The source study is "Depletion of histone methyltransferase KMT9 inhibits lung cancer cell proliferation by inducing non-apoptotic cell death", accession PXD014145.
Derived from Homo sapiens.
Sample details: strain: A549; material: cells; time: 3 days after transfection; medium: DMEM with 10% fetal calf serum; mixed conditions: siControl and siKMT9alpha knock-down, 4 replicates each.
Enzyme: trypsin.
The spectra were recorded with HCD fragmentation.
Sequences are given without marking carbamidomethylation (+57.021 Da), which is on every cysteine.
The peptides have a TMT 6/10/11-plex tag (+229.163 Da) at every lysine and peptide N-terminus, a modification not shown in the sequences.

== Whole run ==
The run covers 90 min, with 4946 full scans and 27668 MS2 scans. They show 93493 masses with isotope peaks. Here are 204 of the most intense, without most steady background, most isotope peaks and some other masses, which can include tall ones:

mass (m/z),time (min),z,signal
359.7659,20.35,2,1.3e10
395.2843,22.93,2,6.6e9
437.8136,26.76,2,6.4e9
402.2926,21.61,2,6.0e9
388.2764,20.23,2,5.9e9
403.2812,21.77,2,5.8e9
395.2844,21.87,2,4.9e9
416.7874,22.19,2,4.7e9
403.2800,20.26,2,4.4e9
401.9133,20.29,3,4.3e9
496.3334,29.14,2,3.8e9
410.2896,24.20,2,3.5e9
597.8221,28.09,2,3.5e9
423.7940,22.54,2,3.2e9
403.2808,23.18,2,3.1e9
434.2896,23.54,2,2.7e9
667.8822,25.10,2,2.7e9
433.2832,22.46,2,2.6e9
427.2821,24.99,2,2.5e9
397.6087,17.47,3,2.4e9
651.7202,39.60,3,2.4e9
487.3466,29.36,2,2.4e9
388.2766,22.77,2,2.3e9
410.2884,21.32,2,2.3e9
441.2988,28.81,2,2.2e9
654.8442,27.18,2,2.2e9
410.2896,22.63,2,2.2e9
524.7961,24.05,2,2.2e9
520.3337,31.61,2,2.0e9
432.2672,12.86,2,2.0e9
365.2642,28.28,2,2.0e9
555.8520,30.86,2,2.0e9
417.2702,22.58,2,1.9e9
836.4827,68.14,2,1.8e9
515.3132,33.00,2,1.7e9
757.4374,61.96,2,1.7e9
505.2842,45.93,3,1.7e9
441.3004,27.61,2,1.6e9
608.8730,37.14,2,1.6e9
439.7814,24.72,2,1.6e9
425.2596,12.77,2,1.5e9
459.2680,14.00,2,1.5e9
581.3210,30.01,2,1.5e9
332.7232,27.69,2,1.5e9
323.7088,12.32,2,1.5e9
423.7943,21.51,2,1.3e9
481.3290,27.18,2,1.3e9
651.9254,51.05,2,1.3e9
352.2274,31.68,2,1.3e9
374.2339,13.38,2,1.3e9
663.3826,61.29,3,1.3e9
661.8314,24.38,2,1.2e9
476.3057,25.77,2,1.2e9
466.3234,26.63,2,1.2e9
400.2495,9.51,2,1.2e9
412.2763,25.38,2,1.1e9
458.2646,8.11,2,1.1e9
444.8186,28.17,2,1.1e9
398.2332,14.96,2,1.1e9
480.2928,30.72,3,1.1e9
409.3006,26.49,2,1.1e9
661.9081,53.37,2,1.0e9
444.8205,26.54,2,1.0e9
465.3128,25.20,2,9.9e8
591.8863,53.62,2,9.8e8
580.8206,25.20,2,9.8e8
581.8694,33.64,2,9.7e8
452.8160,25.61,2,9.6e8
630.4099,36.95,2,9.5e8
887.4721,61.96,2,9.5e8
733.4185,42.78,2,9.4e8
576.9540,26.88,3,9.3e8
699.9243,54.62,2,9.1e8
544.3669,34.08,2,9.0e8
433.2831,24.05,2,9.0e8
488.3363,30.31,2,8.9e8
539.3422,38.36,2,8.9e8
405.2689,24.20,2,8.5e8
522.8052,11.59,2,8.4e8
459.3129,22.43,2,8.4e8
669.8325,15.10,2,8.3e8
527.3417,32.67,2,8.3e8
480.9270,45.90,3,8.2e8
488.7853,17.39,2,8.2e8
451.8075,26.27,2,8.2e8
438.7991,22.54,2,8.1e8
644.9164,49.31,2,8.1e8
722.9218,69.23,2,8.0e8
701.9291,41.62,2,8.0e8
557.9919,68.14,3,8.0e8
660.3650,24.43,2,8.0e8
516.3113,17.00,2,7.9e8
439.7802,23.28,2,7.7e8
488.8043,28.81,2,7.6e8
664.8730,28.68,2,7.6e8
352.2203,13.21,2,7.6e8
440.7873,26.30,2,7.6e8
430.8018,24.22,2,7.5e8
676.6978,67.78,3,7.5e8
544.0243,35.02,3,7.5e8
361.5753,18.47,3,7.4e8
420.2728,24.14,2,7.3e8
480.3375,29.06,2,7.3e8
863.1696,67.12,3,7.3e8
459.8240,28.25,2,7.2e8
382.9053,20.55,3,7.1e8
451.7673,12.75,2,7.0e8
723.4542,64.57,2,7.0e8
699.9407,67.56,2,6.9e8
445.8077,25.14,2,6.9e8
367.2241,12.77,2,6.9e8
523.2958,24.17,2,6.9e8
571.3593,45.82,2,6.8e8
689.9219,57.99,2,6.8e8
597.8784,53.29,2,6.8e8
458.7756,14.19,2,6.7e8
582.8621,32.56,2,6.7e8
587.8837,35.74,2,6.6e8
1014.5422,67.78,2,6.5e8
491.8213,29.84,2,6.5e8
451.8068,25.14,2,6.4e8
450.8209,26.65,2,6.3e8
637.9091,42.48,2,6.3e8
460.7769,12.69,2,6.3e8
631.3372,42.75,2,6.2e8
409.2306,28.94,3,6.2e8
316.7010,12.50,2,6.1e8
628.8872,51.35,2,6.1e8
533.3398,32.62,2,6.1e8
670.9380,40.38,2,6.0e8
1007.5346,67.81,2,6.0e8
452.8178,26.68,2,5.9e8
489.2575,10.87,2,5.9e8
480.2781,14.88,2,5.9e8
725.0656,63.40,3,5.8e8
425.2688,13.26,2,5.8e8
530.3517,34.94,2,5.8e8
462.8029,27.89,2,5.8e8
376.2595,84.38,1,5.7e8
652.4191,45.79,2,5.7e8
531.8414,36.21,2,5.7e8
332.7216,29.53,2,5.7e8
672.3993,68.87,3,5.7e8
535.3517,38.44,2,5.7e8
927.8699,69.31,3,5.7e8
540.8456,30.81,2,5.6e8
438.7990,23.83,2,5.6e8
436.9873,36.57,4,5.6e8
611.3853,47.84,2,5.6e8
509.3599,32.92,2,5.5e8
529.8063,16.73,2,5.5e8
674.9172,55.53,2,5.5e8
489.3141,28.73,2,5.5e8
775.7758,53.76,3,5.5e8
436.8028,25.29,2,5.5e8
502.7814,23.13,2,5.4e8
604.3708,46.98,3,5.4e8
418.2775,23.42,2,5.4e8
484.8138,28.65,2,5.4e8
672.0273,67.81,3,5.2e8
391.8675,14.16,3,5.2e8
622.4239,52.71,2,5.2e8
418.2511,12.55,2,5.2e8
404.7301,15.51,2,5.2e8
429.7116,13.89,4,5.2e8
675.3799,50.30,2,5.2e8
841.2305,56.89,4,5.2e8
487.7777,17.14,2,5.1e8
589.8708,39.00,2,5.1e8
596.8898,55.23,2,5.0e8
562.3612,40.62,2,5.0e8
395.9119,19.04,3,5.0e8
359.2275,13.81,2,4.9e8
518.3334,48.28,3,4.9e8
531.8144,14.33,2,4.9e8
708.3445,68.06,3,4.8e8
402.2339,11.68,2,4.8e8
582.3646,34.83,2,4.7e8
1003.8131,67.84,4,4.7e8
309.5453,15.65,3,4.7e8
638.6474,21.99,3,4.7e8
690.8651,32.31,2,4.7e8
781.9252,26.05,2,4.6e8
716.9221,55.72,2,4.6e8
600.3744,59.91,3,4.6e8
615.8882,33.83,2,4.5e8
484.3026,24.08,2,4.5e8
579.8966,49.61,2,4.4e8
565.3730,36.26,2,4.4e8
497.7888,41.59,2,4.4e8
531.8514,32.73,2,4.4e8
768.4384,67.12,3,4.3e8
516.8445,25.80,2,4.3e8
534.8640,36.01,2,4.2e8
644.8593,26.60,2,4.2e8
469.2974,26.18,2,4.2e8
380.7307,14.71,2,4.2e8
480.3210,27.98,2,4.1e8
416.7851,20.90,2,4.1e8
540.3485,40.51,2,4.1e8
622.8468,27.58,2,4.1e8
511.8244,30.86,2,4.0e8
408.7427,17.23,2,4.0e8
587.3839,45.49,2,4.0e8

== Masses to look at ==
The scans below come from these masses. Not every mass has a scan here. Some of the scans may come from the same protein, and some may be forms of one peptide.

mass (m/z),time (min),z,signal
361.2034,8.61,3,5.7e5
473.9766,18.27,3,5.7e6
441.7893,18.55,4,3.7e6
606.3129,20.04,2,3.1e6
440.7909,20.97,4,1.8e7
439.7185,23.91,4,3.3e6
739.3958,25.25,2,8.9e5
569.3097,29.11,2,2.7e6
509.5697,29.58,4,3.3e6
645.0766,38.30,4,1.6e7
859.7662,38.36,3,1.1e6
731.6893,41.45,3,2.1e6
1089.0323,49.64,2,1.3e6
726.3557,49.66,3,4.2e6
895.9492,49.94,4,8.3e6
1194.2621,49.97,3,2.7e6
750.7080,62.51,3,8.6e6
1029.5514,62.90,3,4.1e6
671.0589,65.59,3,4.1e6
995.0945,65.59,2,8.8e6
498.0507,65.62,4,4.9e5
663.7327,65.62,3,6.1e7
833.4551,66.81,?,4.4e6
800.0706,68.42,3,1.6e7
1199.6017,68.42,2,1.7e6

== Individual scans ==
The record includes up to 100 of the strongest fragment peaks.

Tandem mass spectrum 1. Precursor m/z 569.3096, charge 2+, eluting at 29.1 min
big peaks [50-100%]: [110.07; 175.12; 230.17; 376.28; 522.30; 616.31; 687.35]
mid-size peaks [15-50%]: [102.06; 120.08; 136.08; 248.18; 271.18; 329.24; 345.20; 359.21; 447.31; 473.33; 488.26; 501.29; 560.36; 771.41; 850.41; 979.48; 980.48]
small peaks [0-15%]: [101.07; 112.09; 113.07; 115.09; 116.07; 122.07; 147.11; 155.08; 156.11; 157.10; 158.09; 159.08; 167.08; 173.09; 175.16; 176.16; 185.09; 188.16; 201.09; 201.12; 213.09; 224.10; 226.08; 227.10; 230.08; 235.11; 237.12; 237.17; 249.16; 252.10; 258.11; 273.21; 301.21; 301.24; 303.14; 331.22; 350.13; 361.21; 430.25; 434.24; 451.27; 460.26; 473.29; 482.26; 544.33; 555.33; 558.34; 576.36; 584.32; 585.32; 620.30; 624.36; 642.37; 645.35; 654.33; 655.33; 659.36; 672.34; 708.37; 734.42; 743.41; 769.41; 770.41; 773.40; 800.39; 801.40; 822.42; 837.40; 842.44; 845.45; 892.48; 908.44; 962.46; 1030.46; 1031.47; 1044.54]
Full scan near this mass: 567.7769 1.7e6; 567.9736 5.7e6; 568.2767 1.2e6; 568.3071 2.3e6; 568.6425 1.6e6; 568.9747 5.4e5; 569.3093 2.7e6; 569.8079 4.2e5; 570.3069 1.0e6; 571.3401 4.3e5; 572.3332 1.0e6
Candidates, best first:
- AEADAYIR [99%]
Marked peaks:
  102.06 imm(E)
  112.09 imm(R-NH3)
  136.08 imm(Y)
  158.09 y1-NH3
  175.12 y1
  230.17 whole tag
  258.11 internal-ADA
  271.18 y2-NH3
  273.21 a1
  301.21 b1
  350.13 internal-DAY
  430.25 b2
  434.24 y3-NH3
  451.27 y3
  473.29 a3
  501.29 b3
  522.30 y4
  616.31 b4
  659.36 a5
  687.35 b5
  708.37 y6
  822.42 a6
  837.40 y7
  850.41 b6

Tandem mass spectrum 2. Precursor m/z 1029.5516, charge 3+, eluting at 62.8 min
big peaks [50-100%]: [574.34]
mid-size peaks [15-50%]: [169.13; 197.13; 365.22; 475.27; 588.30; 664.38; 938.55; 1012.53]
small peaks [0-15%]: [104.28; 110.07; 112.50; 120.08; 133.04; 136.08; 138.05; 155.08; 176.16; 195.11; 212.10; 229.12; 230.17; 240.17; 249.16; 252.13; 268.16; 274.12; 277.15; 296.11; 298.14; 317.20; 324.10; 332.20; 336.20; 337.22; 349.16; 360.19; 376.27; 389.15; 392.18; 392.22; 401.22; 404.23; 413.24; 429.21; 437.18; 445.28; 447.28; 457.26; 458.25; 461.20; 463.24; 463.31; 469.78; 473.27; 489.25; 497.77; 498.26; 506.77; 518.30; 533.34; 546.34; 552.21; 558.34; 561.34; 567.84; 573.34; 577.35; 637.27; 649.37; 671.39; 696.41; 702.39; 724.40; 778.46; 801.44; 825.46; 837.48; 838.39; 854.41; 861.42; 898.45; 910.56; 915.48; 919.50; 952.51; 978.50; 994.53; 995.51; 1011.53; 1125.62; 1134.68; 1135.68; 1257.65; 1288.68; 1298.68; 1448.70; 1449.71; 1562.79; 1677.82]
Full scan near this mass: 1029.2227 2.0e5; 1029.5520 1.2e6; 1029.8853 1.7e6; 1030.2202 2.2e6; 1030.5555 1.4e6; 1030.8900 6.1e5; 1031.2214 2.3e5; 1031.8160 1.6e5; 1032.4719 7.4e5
Candidates, best first:
- SSAVPPGLPVYLDLCYIPNHSNSK [99%]
Marked peaks:
  110.07 imm(H)
  133.04 imm(C(cam))
  136.08 imm(Y)
  155.08 internal-PG
  169.13 internal-VP-CO
  195.11 internal-PP
  197.13 internal-VP
  212.10 internal-PN
  229.12 internal-LD
  230.17 whole tag
  249.16 internal-YL-CO
  252.13 internal-PPG
  268.16 internal-AVP
  274.12 internal-LC
  277.15 internal-YL
  296.11 internal-CY-CO
  317.20 b1
  324.10 internal-CY
  349.16 internal-PNH
  360.19 internal-PVY
  365.22 internal-AVPP
  376.27 y1
  389.15 internal-DLC
  392.18 internal-YLD
  392.22 y5-H2O++
  401.22 y5++
  404.23 b2
  437.18 internal-LCY
  447.28 a3
  457.26 b3-H2O
  458.25 y6++
  463.31 y2
  473.27 internal-LPVY
  475.27 b3
  497.77 y7-H2O++
  498.26 y7-NH3++
  506.77 y7++
  546.34 a4
  552.21 internal-DLCY
  561.34 internal-PPGLPV
  574.34 b4
  577.35 y3
  588.30 internal-PVYLD
  637.27 internal-PNHSNS
  664.38 y4
  671.39 b5
  801.44 y5
  825.46 b7
  898.45 y6-NH3
  910.56 a8
  915.48 y6
  938.55 b8
  994.53 y7-H2O
  995.51 y7-NH3
  1012.53 y7
  1125.62 y8
  1134.68 b10
  1135.68 b10 isotope
  1288.68 y9
  1448.70 y10
  1449.71 y10 isotope

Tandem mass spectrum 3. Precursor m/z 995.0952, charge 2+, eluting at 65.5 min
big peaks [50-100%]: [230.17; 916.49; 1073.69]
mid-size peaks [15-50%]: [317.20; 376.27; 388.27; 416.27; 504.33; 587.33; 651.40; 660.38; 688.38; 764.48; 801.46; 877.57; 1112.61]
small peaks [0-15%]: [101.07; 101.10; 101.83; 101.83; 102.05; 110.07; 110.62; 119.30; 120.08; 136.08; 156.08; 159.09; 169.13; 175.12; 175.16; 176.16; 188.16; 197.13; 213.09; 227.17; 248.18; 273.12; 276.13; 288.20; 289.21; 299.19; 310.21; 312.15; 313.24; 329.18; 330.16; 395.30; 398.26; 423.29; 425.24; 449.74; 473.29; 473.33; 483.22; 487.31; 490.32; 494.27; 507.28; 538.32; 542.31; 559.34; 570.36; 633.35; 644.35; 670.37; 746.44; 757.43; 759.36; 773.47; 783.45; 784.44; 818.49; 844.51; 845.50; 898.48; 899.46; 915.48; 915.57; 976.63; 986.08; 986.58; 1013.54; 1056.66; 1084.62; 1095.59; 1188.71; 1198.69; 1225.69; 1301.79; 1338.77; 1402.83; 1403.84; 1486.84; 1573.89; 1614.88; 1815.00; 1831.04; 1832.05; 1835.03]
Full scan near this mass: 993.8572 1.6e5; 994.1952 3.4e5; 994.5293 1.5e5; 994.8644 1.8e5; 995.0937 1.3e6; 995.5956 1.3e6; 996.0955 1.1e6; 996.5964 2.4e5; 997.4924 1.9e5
Candidates, best first:
- SVGNTIDPVILFQK [99%]
Marked peaks:
  101.07 imm(Q)
  120.08 imm(F)
  169.13 internal-PV-CO
  197.13 internal-PV
  213.09 internal-DP
  227.17 internal-IL
  230.17 whole tag
  273.12 internal-GNT
  276.13 internal-FQ
  289.21 a1
  310.21 internal-PVI
  312.15 internal-DPV
  317.20 b1
  329.18 internal-NTI
  330.16 internal-TID
  376.27 y1
  388.27 a2
  398.26 b2-H2O
  416.27 b2
  423.29 internal-PVIL
  425.24 internal-IDPV
  473.29 b3
  487.31 y2-NH3
  504.33 y2
  559.34 a4
  570.36 internal-PVILF
  587.33 b4
  651.40 y3
  660.38 a5
  670.37 b5-H2O
  688.38 b5
  764.48 y4
  773.47 a6
  783.45 b6-H2O
  801.46 b6
  877.57 y5
  898.48 b7-H2O
  899.46 b7-NH3
  916.49 b7
  976.63 y6
  986.08 precursor-H2O++
  986.58 precursor-NH3++
  1013.54 b8
  1056.66 y7-NH3
  1073.69 y7
  1084.62 a9
  1112.61 b9
  1188.71 y8
  1225.69 b10
  1301.79 y9
  1338.77 b11
  1402.83 y10
  1403.84 y10 isotope
  1573.89 y12

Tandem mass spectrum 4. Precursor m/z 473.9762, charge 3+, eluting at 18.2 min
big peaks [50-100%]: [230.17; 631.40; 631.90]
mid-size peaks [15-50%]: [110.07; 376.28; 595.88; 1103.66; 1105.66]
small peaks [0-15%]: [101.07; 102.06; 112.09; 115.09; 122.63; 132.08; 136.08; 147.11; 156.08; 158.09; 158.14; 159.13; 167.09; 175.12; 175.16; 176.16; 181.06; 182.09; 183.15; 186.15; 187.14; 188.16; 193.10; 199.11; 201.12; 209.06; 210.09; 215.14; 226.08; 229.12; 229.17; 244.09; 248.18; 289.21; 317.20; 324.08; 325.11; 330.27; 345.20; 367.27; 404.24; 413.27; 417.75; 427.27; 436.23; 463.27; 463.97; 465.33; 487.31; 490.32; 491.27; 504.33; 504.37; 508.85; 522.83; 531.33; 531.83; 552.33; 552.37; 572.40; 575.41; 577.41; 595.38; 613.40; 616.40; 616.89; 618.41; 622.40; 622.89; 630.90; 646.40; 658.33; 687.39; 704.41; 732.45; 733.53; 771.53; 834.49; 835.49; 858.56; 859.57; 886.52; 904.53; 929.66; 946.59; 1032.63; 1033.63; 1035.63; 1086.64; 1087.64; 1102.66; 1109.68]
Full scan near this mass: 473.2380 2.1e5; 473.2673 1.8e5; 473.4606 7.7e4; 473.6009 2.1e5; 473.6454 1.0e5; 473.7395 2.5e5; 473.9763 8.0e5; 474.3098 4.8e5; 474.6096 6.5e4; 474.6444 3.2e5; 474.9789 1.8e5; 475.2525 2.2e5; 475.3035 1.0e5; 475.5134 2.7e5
Candidates, best first:
- SSSPVKK [90%]
Marked peaks:
  230.17 whole tag
  289.21 a1
  317.20 b1
  367.27 y2++
  376.28 y1
  404.24 b2
  463.27 a3
  465.33 y4++
  491.27 b3
  508.85 y5++
  522.83 b6++
  552.37 y6++
  687.39 b5
  733.53 y2
  929.66 y4

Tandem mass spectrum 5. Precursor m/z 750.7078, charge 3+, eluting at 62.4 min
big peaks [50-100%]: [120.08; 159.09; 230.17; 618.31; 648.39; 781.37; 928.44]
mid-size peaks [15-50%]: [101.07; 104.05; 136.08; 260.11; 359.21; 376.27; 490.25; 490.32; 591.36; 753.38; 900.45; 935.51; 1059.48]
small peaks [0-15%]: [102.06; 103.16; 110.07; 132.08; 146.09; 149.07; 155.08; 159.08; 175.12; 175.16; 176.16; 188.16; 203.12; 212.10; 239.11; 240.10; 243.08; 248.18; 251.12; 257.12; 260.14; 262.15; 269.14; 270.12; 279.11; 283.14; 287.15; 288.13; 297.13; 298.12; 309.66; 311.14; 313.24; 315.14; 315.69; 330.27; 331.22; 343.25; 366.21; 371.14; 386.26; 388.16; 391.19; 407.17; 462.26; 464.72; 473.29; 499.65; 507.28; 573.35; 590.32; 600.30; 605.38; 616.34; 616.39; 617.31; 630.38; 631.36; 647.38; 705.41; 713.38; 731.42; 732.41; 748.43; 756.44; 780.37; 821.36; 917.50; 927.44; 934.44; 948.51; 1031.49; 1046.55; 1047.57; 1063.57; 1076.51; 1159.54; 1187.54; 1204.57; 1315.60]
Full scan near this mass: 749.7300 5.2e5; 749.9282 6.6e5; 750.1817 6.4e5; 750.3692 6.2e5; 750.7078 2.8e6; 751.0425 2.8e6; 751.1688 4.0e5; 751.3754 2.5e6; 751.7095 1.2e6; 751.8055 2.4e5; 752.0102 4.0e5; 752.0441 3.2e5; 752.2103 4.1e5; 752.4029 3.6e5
Candidates, best first:
- EMQYFMQQWTGTNK [99%]
Marked peaks:
  101.07 imm(Q)
  102.06 imm(E)
  104.05 imm(M)
  120.08 imm(F)
  136.08 imm(Y)
  159.08 internal-TG
  159.09 imm(W)
  230.17 whole tag
  251.12 internal-FM-CO
  257.12 internal-QQ
  260.11 internal-MQ
  260.14 internal-WT-CO
  270.12 internal-WT-H2O
  279.11 internal-FM
  283.14 internal-YF-CO
  287.15 internal-QW-CO
  288.13 internal-WT
  311.14 internal-YF
  315.14 internal-QW
  315.69 y4-H2O++
  331.22 a1
  359.21 b1
  366.21 y5-H2O++
  376.27 y1
  388.16 internal-MQQ
  407.17 internal-FMQ
  462.26 a2
  473.29 y2-NH3
  490.25 b2
  490.32 y2
  573.35 y3-H2O
  590.32 a3
  591.36 y3
  600.30 b3-H2O
  618.31 b3
  630.38 y4-H2O
  631.36 y4-NH3
  648.39 y4
  731.42 y5-H2O
  732.41 y5-NH3
  753.38 a4
  781.37 b4
  900.45 a5
  917.50 y6-H2O
  928.44 b5
  935.51 y6
  1031.49 a6
  1046.55 y7-NH3
  1059.48 b6
  1063.57 y7
  1159.54 a7
  1187.54 b7
  1315.60 b8

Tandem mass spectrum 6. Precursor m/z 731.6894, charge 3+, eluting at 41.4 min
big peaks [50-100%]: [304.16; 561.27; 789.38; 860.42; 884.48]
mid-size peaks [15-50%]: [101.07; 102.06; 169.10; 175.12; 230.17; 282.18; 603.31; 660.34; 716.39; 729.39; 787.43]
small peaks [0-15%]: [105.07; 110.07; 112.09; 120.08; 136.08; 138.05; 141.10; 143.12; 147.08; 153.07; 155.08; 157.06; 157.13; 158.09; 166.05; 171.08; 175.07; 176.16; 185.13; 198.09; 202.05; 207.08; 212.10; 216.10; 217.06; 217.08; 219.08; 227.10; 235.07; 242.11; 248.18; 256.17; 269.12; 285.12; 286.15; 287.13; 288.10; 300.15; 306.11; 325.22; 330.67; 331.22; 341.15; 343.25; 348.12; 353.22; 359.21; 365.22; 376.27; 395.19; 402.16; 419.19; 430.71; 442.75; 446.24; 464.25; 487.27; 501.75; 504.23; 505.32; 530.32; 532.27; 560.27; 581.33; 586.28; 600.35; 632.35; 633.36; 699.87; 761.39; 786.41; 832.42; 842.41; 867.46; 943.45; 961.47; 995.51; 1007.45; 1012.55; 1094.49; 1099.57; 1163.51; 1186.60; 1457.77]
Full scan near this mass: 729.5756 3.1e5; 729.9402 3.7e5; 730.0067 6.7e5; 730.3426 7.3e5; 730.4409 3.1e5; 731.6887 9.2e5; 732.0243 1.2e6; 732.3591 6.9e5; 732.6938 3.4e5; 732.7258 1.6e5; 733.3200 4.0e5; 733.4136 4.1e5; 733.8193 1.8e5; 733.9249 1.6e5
Candidates, best first:
- TDDVEAM[+15.9949]SSQPALALDER [99%]
Marked peaks:
  101.07 imm(Q)
  102.06 imm(E)
  112.09 imm(R-NH3)
  141.10 internal-PA-CO
  147.08 internal-SS-CO
  157.06 internal-SS-H2O
  157.13 internal-AL-CO
  158.09 y1-NH3
  169.10 internal-PA
  175.07 internal-SS
  175.12 y1
  185.13 internal-AL
  198.09 internal-SQ-H2O
  207.08 internal-M[+15.9949]S-CO
  216.10 internal-SQ
  217.06 internal-M[+15.9949]S-H2O
  219.08 internal-AM[+15.9949]
  230.17 whole tag
  235.07 internal-M[+15.9949]S
  256.17 internal-ALA
  282.18 internal-PAL
  286.15 y2-H2O
  287.13 y2-NH3
  288.10 internal-AM[+15.9949]S-H2O
  300.15 internal-VEA
  304.16 y2
  306.11 internal-AM[+15.9949]S
  331.22 b1
  348.12 internal-EAM[+15.9949]
  353.22 internal-PALA
  402.16 y3-NH3
  419.19 y3
  442.75 y8++
  446.24 b2
  532.27 y4
  561.27 b3
  581.33 internal-PALALD
  586.28 y5-NH3
  603.31 y5
  632.35 a4
  660.34 b4
  716.39 y6
  761.39 a5
  787.43 y7
  789.38 b5
  832.42 a6
  842.41 b6-H2O
  860.42 b6
  867.46 y8-NH3
  884.48 y8
  943.45 b7-CH4SO
  995.51 y9-NH3
  1007.45 b7
  1012.55 y9
  1094.49 b8
  1099.57 y10
  1163.51 b9-H2O
  1186.60 y11

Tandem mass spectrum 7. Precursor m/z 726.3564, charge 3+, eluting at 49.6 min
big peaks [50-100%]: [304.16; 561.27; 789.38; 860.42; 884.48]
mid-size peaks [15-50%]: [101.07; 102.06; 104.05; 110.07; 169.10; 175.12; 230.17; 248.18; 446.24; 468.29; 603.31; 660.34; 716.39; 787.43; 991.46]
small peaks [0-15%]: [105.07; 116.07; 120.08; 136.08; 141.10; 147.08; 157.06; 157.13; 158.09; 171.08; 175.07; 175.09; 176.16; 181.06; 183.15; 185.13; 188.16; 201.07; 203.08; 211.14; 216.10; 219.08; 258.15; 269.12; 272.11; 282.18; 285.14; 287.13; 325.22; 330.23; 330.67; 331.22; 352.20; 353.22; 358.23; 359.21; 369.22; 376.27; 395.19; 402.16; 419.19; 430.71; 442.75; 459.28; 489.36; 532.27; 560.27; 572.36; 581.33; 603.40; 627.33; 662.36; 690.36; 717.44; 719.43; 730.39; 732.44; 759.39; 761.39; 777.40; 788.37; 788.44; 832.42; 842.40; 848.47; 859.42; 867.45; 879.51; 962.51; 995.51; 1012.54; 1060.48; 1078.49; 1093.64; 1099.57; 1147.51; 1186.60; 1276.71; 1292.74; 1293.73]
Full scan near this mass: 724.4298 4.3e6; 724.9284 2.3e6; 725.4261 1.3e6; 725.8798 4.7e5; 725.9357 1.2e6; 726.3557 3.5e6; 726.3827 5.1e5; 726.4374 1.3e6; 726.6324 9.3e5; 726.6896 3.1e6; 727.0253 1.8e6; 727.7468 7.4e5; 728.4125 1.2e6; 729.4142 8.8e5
Relative to scan 6, the neutral mass is about 16.00 Da lighter. The peaks in common include that scan's y5, y6, y7, y8, y8++, y9, y10 and y11. Moved by the same mass: scan 6's b7 to 991.46, b8 to 1078.49.
Candidates, best first:
- TDDVEAMSSQPALALDER [99%]
Marked peaks:
  101.07 imm(Q)
  102.06 imm(E)
  104.05 imm(M)
  141.10 internal-PA-CO
  147.08 internal-SS-CO
  157.06 internal-SS-H2O
  157.13 internal-AL-CO
  158.09 y1-NH3
  169.10 internal-PA
  175.07 internal-SS
  175.09 internal-AM-CO
  175.12 y1
  185.13 internal-AL
  201.07 internal-MS-H2O
  203.08 internal-AM
  216.10 internal-SQ
  219.08 internal-MS
  230.17 whole tag
  282.18 internal-PAL
  287.13 y2-NH3
  304.16 y2
  331.22 b1
  353.22 internal-PALA
  402.16 y3-NH3
  419.19 y3
  442.75 y8++
  446.24 b2
  532.27 y4
  561.27 b3
  581.33 internal-PALALD
  603.31 y5
  660.34 b4
  716.39 y6
  761.39 a5
  787.43 y7
  789.38 b5
  832.42 a6
  842.40 b6-H2O
  860.42 b6
  867.45 y8-NH3
  884.48 y8
  991.46 b7
  995.51 y9-NH3
  1012.54 y9
  1060.48 b8-H2O
  1078.49 b8
  1099.57 y10
  1147.51 b9-H2O
  1186.60 y11

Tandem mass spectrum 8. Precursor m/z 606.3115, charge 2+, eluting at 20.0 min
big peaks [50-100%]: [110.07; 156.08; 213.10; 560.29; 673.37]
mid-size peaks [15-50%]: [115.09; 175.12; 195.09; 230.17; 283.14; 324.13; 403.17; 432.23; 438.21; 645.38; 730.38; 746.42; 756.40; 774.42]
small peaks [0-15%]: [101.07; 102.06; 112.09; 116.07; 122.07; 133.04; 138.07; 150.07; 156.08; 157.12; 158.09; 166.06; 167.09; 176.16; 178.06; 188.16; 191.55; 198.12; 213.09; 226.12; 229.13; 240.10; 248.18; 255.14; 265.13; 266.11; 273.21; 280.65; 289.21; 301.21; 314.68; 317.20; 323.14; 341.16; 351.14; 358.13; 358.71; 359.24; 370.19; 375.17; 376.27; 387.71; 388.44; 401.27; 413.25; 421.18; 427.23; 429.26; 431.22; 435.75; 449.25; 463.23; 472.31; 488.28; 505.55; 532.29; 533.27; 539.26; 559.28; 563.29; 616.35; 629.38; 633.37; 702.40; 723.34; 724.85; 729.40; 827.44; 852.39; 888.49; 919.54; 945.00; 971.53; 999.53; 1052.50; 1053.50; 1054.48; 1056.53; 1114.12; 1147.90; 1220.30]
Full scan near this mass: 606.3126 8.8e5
Candidates, best first:
- SDQLTPQGH [99%]
Marked peaks:
  101.07 imm(Q)
  110.07 imm(H)
  138.07 y1-H2O
  156.08 y1
  195.09 y2-H2O
  198.12 internal-PQ-CO
  213.10 y2
  226.12 internal-PQ
  230.17 whole tag
  283.14 internal-PQG
  289.21 a1
  317.20 b1
  323.14 y3-H2O
  324.13 y3-NH3
  341.16 y3
  421.18 y4-NH3
  432.23 b2
  438.21 y4
  532.29 a3
  539.26 y5
  560.29 b3
  645.38 a4
  673.37 b4
  746.42 a5
  756.40 b5-H2O
  774.42 b5
  971.53 a7
  999.53 b7

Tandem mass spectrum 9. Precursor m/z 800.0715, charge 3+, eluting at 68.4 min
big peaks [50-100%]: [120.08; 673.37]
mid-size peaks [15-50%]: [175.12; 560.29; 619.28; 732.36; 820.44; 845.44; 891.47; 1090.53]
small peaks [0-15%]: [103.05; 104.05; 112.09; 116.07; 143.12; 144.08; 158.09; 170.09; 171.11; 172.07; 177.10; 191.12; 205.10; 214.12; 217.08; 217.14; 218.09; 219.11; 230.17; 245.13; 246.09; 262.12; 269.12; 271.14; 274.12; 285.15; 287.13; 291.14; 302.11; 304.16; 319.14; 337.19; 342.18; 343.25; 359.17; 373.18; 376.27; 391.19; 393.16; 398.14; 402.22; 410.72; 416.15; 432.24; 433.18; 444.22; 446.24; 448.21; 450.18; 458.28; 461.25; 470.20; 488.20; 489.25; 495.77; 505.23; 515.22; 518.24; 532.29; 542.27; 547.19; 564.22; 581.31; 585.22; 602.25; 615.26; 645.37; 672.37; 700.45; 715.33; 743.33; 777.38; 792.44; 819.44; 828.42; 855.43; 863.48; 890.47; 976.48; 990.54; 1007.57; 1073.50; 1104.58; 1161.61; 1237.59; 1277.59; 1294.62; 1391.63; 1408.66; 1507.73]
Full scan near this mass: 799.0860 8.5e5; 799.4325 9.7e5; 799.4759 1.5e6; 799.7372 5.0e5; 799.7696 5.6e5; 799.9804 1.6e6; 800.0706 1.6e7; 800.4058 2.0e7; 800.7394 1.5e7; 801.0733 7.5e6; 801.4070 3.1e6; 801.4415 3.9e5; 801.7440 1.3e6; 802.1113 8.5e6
Candidates, best first:
- GDSALFAVNGFNMLINGGSER [99%]
Marked peaks:
  104.05 imm(M)
  112.09 imm(R-NH3)
  120.08 imm(F)
  143.12 internal-AV-CO
  144.08 internal-NG-CO
  158.09 y1-NH3
  171.11 internal-AV
  172.07 internal-NG
  175.12 y1
  177.10 internal-GF-CO
  191.12 internal-FA-CO
  205.10 internal-GF
  214.12 internal-VN
  217.08 internal-SE
  217.14 internal-ML-CO
  218.09 internal-NM-CO
  219.11 internal-FA
  230.17 whole tag
  245.13 internal-ML
  246.09 internal-NM
  262.12 internal-FN
  271.14 internal-VNG
  285.15 internal-AVN
  287.13 y2-NH3
  304.16 y2
  319.14 internal-NGF
  342.18 internal-AVNG
  359.17 internal-NML
  373.18 y3-H2O
  391.19 y3
  393.16 internal-FNM
  402.22 b2
  433.18 internal-NGFN
  448.21 y4
  450.18 internal-GFNM
  461.25 a3
  488.20 y5-NH3
  489.25 b3
  505.23 y5
  532.29 a4
  542.27 b4-H2O
  560.29 b4
  602.25 y6-NH3
  619.28 y6
  645.37 a5
  673.37 b5
  715.33 y7-NH3
  732.36 y7
  792.44 a6
  820.44 b6
  828.42 y8-NH3
  845.44 y8
  863.48 a7
  891.47 b7
  976.48 y9
  990.54 b8
  1073.50 y10-NH3
  1090.53 y10
  1104.58 b9
  1161.61 b10
  1237.59 y11
  1277.59 y12-NH3
  1294.62 y12
  1391.63 y13-NH3
  1408.66 y13
  1507.73 y14

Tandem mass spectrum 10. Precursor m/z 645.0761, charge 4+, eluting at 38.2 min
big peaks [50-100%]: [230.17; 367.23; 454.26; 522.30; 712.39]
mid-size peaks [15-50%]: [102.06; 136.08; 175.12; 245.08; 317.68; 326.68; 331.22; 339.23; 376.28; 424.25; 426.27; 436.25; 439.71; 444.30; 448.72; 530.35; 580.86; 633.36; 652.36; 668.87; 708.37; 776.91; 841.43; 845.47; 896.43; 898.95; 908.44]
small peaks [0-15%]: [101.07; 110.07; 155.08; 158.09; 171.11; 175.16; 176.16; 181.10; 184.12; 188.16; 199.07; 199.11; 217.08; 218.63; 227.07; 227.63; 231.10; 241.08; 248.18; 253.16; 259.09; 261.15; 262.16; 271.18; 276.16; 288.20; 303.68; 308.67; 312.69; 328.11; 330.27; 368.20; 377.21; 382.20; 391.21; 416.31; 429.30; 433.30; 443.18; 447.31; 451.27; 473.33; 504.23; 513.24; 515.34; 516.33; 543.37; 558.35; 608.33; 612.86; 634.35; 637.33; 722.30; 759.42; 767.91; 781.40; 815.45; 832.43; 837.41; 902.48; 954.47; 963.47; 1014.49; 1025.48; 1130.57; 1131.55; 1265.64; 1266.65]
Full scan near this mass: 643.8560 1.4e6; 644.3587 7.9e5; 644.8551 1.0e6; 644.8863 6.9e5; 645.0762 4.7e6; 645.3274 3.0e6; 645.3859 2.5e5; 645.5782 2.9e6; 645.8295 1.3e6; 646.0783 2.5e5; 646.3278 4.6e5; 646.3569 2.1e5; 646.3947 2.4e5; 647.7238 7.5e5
Relative to scan 1, the neutral mass is about 1439.67 Da heavier. The peaks in common include that scan's y1, y3, y4, y6 and y7.
Candidates, best first:
- HSPTEDEESAKAEADAYIR [99%]
Marked peaks:
  102.06 imm(E)
  110.07 imm(H)
  136.08 imm(Y)
  158.09 y1-NH3
  171.11 internal-PT-CO
  175.12 y1
  181.10 internal-PT-H2O
  184.12 b1++
  199.07 internal-ES-H2O
  199.11 internal-PT
  217.08 internal-ES
  218.63 b2-H2O++
  227.07 internal-ED-H2O
  227.63 b2++
  230.17 whole tag
  231.10 internal-TE
  241.08 internal-EE-H2O
  245.08 internal-ED
  259.09 internal-EE
  271.18 y2-NH3
  276.16 b3++
  288.20 y2
  317.68 b4-H2O++
  326.68 b4++
  339.23 a1
  367.23 b1
  382.20 b5-H2O++
  391.21 b5++
  426.27 a2
  429.30 internal-AK
  436.25 b2-H2O
  439.71 b6-H2O++
  443.18 internal-PTED
  448.72 b6++
  451.27 y3
  454.26 b2
  504.23 b7-H2O++
  513.24 b7++
  516.33 internal-SAK
  522.30 y4
  558.35 internal-KAE
  633.36 y9++
  634.35 b4-H2O
  637.33 y5
  652.36 b4
  668.87 y10++
  708.37 y6
  712.39 y11++
  767.91 y12-H2O++
  776.91 y12++
  781.40 b5
  832.43 y13-H2O++
  837.41 y7
  841.43 y13++
  896.43 b6
  898.95 y14++
  908.44 y8
  954.47 y15-H2O++
  963.47 y15++
  1025.48 b7

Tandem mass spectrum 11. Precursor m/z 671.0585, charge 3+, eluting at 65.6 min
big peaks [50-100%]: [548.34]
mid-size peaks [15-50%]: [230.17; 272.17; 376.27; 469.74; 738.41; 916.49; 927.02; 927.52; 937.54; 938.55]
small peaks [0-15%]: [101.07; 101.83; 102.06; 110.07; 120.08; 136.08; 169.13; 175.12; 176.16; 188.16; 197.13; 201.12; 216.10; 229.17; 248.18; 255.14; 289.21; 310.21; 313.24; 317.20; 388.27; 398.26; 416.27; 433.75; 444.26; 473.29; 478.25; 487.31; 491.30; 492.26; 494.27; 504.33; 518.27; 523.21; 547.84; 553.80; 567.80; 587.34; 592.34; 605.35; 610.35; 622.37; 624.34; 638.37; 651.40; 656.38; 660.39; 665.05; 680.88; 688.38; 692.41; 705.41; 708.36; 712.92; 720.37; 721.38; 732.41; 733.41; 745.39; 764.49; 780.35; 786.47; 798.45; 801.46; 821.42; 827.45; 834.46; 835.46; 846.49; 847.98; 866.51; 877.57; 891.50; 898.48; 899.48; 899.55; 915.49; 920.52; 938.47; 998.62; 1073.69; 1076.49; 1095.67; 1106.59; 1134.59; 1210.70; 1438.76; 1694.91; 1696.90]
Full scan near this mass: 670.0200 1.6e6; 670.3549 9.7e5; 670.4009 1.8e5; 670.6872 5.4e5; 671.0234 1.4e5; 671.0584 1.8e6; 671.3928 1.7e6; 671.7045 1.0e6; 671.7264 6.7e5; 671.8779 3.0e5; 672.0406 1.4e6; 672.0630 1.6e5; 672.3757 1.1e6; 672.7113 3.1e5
Candidates, best first: none found

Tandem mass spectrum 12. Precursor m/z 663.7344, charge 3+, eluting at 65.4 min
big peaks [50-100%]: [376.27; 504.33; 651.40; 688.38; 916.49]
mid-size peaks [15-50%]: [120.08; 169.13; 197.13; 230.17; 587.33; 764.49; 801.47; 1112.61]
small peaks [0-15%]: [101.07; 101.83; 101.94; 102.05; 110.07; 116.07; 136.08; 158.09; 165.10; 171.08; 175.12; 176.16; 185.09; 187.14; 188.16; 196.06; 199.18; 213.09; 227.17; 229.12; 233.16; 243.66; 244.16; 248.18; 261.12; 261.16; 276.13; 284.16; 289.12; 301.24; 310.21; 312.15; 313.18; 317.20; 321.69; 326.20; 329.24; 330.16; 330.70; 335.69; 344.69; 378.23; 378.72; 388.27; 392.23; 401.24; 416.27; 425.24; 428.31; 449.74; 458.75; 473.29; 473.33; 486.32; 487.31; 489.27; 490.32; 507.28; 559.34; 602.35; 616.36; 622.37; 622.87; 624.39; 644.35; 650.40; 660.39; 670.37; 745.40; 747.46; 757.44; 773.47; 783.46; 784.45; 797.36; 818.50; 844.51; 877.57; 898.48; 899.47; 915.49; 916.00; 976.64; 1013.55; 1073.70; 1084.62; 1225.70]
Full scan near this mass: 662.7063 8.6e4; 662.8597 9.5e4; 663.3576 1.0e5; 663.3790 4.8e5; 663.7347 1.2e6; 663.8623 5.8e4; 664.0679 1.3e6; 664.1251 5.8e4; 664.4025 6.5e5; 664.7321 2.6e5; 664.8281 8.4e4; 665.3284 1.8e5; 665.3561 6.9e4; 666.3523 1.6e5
Same neutral mass as scan 3, in a different charge state and at about the same time. Shared peaks include that scan's b10, y1, y2, y3, y4, y5, y6 and y7.
Candidates, best first:
- SVGNTIDPVILFQK [99%]
Marked peaks:
  101.07 imm(Q)
  120.08 imm(F)
  169.13 internal-PV-CO
  185.09 internal-DP-CO
  197.13 internal-PV
  199.18 internal-IL-CO
  213.09 internal-DP
  227.17 internal-IL
  229.12 internal-ID
  230.17 whole tag
  233.16 internal-LF-CO
  244.16 y2-NH3++
  261.16 internal-LF
  276.13 internal-FQ
  310.21 internal-PVI
  312.15 internal-DPV
  317.20 b1
  326.20 y3++
  330.16 internal-TID
  376.27 y1
  388.27 a2
  416.27 b2
  425.24 internal-IDPV
  473.29 b3
  486.32 y2-H2O
  487.31 y2-NH3
  504.33 y2
  559.34 a4
  587.33 b4
  651.40 y3
  660.39 a5
  670.37 b5-H2O
  688.38 b5
  747.46 y4-NH3
  764.49 y4
  773.47 a6
  783.46 b6-H2O
  801.47 b6
  877.57 y5
  898.48 b7-H2O
  899.47 b7-NH3
  916.49 b7
  976.64 y6
  1013.55 b8
  1073.70 y7
  1084.62 a9
  1112.61 b9
  1225.70 b10

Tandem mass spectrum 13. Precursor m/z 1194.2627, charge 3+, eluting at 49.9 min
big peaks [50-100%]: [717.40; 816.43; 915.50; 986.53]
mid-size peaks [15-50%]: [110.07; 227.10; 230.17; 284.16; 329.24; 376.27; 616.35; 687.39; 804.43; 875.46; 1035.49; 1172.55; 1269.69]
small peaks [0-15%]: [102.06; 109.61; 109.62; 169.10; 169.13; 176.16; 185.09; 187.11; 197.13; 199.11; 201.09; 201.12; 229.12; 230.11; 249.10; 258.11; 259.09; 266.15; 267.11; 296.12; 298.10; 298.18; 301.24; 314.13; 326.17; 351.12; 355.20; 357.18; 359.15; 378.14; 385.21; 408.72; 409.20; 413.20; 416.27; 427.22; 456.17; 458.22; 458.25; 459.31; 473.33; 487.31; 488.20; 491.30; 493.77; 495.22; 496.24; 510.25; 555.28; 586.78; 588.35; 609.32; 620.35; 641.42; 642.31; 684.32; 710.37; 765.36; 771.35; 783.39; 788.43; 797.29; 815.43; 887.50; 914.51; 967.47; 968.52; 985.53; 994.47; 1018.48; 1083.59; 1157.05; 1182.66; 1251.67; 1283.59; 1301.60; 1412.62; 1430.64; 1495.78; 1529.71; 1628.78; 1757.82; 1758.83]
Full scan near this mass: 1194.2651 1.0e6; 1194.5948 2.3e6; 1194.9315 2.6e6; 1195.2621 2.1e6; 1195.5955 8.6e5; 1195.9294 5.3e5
Candidates, best first:
- VSAEAEVAPVSPEVTQEVVEEHCASPEDK [99%]
Marked peaks:
  102.06 imm(E)
  110.07 imm(H)
  169.10 internal-AP
  169.13 internal-PV-CO
  185.09 internal-SP
  187.11 internal-VS
  197.13 internal-PV
  199.11 internal-PE-CO
  201.09 internal-AE
  201.12 internal-VT
  227.10 internal-PE
  229.12 internal-EV
  230.11 internal-TQ
  230.17 whole tag
  249.10 internal-EH-H2O
  258.11 internal-QE
  259.09 internal-EE
  266.15 internal-PVS-H2O
  267.11 internal-EH
  284.16 internal-PVS
  296.12 internal-SPE-H2O
  298.10 internal-HC
  301.24 a1
  314.13 internal-SPE
  326.17 internal-PEV
  329.24 b1
  355.20 internal-APVS
  357.18 internal-QEV
  359.15 internal-TQE
  376.27 y1
  413.20 internal-VSPE
  416.27 b2
  427.22 internal-PEVT
  456.17 internal-HCAS
  458.22 internal-EVTQ
  459.31 a3
  487.31 b3
  491.30 y2
  495.22 internal-VEEH
  510.25 internal-PVSPE
  555.28 internal-PEVTQ
  586.78 y8++
  588.35 a4
  609.32 internal-PVSPEV
  616.35 b4
  620.35 y3
  684.32 internal-PEVTQE
  687.39 b5
  717.40 y4
  765.36 y11++
  788.43 a6
  804.43 y5
  816.43 b6
  875.46 y6
  887.50 a7
  915.50 b7
  968.52 b8-H2O
  986.53 b8
  1018.48 y7-NH3
  1035.49 y7
  1083.59 b9
  1172.55 y8
  1182.66 b10
  1251.67 b11-H2O
  1269.69 b11
  1283.59 y9-H2O
  1301.60 y9
  1412.62 y10-H2O
  1430.64 y10
  1495.78 b13
  1529.71 y11
  1628.78 y12
  1757.82 y13
  1758.83 y13 isotope

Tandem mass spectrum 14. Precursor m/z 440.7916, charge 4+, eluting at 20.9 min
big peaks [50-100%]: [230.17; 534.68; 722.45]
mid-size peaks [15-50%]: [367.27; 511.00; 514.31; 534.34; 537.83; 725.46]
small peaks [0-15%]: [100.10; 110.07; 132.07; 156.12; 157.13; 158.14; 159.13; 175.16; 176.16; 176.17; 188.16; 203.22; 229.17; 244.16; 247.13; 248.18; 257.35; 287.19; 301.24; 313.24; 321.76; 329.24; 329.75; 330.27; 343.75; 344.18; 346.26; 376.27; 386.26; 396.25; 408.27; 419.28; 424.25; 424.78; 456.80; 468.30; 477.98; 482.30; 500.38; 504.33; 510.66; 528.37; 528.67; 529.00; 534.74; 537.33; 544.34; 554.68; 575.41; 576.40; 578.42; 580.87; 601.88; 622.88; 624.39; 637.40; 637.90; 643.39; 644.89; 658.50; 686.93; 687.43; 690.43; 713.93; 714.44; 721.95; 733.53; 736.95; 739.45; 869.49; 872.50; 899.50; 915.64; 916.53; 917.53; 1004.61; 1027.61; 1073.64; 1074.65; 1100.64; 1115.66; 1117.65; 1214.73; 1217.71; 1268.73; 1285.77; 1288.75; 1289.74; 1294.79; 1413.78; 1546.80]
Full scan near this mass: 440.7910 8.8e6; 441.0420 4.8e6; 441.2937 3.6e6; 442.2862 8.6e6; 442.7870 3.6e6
Candidates, best first:
- VKPEDKK [98%]
Marked peaks:
  230.17 whole tag
  301.24 a1
  329.24 b1
  343.75 b2++
  367.27 y2++
  376.27 y1
  424.78 y3++
  456.80 b4++
  477.98 y6+++
  514.31 b5++
  537.83 y5++
  658.50 a2
  733.53 y2
  1027.61 b5
  1074.65 y5

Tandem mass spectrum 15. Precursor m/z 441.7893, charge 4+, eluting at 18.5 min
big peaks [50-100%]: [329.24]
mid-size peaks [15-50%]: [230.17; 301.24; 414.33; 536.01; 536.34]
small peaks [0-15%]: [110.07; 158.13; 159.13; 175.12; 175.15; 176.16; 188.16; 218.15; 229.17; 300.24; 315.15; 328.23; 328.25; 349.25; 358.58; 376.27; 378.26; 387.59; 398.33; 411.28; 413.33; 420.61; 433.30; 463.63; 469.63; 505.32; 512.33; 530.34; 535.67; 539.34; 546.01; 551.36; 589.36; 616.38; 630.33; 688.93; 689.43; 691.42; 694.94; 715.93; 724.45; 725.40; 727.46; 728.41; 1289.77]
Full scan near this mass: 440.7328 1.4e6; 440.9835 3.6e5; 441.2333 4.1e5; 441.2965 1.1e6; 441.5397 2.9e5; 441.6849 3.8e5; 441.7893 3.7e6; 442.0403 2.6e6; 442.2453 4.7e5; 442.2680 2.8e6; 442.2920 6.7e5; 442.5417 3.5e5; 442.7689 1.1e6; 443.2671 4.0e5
Candidates, best first:
- KKESVEK [65%]
- other [35%]
Marked peaks:
  230.17 whole tag
  358.58 b3+++
  376.27 y1
  387.59 b4+++
  420.61 b5+++
  463.63 b6+++
  505.32 y2
  589.36 y6++
  691.42 y4
  694.94 b6++

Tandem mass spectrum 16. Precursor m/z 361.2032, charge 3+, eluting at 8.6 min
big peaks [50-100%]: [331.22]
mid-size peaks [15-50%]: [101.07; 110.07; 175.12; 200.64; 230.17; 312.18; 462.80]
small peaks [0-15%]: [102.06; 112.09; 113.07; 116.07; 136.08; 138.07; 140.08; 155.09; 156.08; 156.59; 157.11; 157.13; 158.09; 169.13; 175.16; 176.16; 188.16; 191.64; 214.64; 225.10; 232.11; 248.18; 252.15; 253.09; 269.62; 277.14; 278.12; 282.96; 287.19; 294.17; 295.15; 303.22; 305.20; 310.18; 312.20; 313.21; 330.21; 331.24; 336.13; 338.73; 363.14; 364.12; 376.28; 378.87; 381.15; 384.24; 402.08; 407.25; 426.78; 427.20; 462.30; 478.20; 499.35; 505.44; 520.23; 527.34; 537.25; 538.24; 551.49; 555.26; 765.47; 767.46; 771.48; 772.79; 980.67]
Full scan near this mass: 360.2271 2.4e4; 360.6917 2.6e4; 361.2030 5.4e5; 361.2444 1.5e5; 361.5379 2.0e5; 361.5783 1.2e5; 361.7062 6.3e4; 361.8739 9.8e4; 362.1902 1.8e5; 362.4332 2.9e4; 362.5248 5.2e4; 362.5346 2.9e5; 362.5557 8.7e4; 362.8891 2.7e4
Candidates, best first:
- TPVQDHR [98%]
Marked peaks:
  101.07 imm(Q)
  110.07 imm(H)
  112.09 imm(R-NH3)
  156.59 y2++
  157.11 y1-H2O
  158.09 y1-NH3
  175.12 y1
  225.10 internal-DH-CO
  230.17 whole tag
  253.09 internal-DH
  269.62 y4-NH3++
  294.17 y2-H2O
  295.15 y2-NH3
  303.22 a1
  312.18 y2
  331.22 b1
  381.15 internal-QDH
  427.20 y3
  499.35 a3
  527.34 b3
  537.25 y4-H2O
  538.24 y4-NH3
  555.26 y4

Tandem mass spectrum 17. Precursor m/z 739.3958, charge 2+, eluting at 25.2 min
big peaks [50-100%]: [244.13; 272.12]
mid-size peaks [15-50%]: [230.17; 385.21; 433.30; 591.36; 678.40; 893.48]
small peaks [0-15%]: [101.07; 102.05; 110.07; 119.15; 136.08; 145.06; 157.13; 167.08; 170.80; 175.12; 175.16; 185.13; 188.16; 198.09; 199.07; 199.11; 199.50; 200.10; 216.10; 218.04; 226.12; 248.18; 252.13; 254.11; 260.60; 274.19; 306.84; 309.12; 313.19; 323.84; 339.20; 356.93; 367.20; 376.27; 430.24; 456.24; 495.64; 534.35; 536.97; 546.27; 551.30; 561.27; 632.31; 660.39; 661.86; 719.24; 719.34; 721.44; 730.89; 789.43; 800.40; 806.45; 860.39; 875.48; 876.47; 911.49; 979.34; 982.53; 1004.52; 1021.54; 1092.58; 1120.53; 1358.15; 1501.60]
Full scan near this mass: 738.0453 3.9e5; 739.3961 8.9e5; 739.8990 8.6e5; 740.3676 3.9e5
Candidates, best first: unknown

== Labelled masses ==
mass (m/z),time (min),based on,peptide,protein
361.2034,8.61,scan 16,TPVQDHR,MAP1B
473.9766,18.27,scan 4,SSSPVKK,MAP1B (or a close relative)
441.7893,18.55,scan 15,KKESVEK (uncertain),"MAP1B, if the peptide is right"
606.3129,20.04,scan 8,SDQLTPQGH,YIPF2
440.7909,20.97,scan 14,VKPEDKK,MAP1B
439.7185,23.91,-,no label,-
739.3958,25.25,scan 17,no label,-
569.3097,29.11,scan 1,AEADAYIR,MAP1B
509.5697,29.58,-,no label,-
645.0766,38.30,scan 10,HSPTEDEESAKAEADAYIR,MAP1B
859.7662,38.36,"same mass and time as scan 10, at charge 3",HSPTEDEESAKAEADAYIR,MAP1B
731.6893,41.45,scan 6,TDDVEAM[+15.9949]SSQPALALDER,MAP1B
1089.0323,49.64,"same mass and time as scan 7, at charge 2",TDDVEAMSSQPALALDER,MAP1B
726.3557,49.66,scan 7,TDDVEAMSSQPALALDER,MAP1B
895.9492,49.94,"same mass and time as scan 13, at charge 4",VSAEAEVAPVSPEVTQEVVEEHCASPEDK,MAP1B
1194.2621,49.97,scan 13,VSAEAEVAPVSPEVTQEVVEEHCASPEDK,MAP1B
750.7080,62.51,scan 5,EMQYFMQQWTGTNK,MAP1B
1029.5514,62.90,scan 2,SSAVPPGLPVYLDLCYIPNHSNSK,MAP1B
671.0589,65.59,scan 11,no label,-
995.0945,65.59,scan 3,SVGNTIDPVILFQK,MAP1B
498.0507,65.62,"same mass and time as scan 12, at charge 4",SVGNTIDPVILFQK,MAP1B
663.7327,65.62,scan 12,SVGNTIDPVILFQK,MAP1B
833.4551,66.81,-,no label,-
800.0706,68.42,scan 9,GDSALFAVNGFNMLINGGSER,MAP1B
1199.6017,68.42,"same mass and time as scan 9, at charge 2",GDSALFAVNGFNMLINGGSER,MAP1B

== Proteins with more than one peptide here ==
- Scans 1, 2, 3, 4, 5, 6, 7, 9, 10, 12, 13, 14 and 16: 11 peptides of Microtubule-associated protein 1B (MAP1B, P46821). These scans cover residues 270-290, 401-414, 433-446, 644-650, 969-987, 1288-1316, 1478-1495, 1633-1639, 2254-2260 and 2347-2370 of its 2468 residues. 1 of the peptides could also come from a close relative. Scan 15 may belong here too.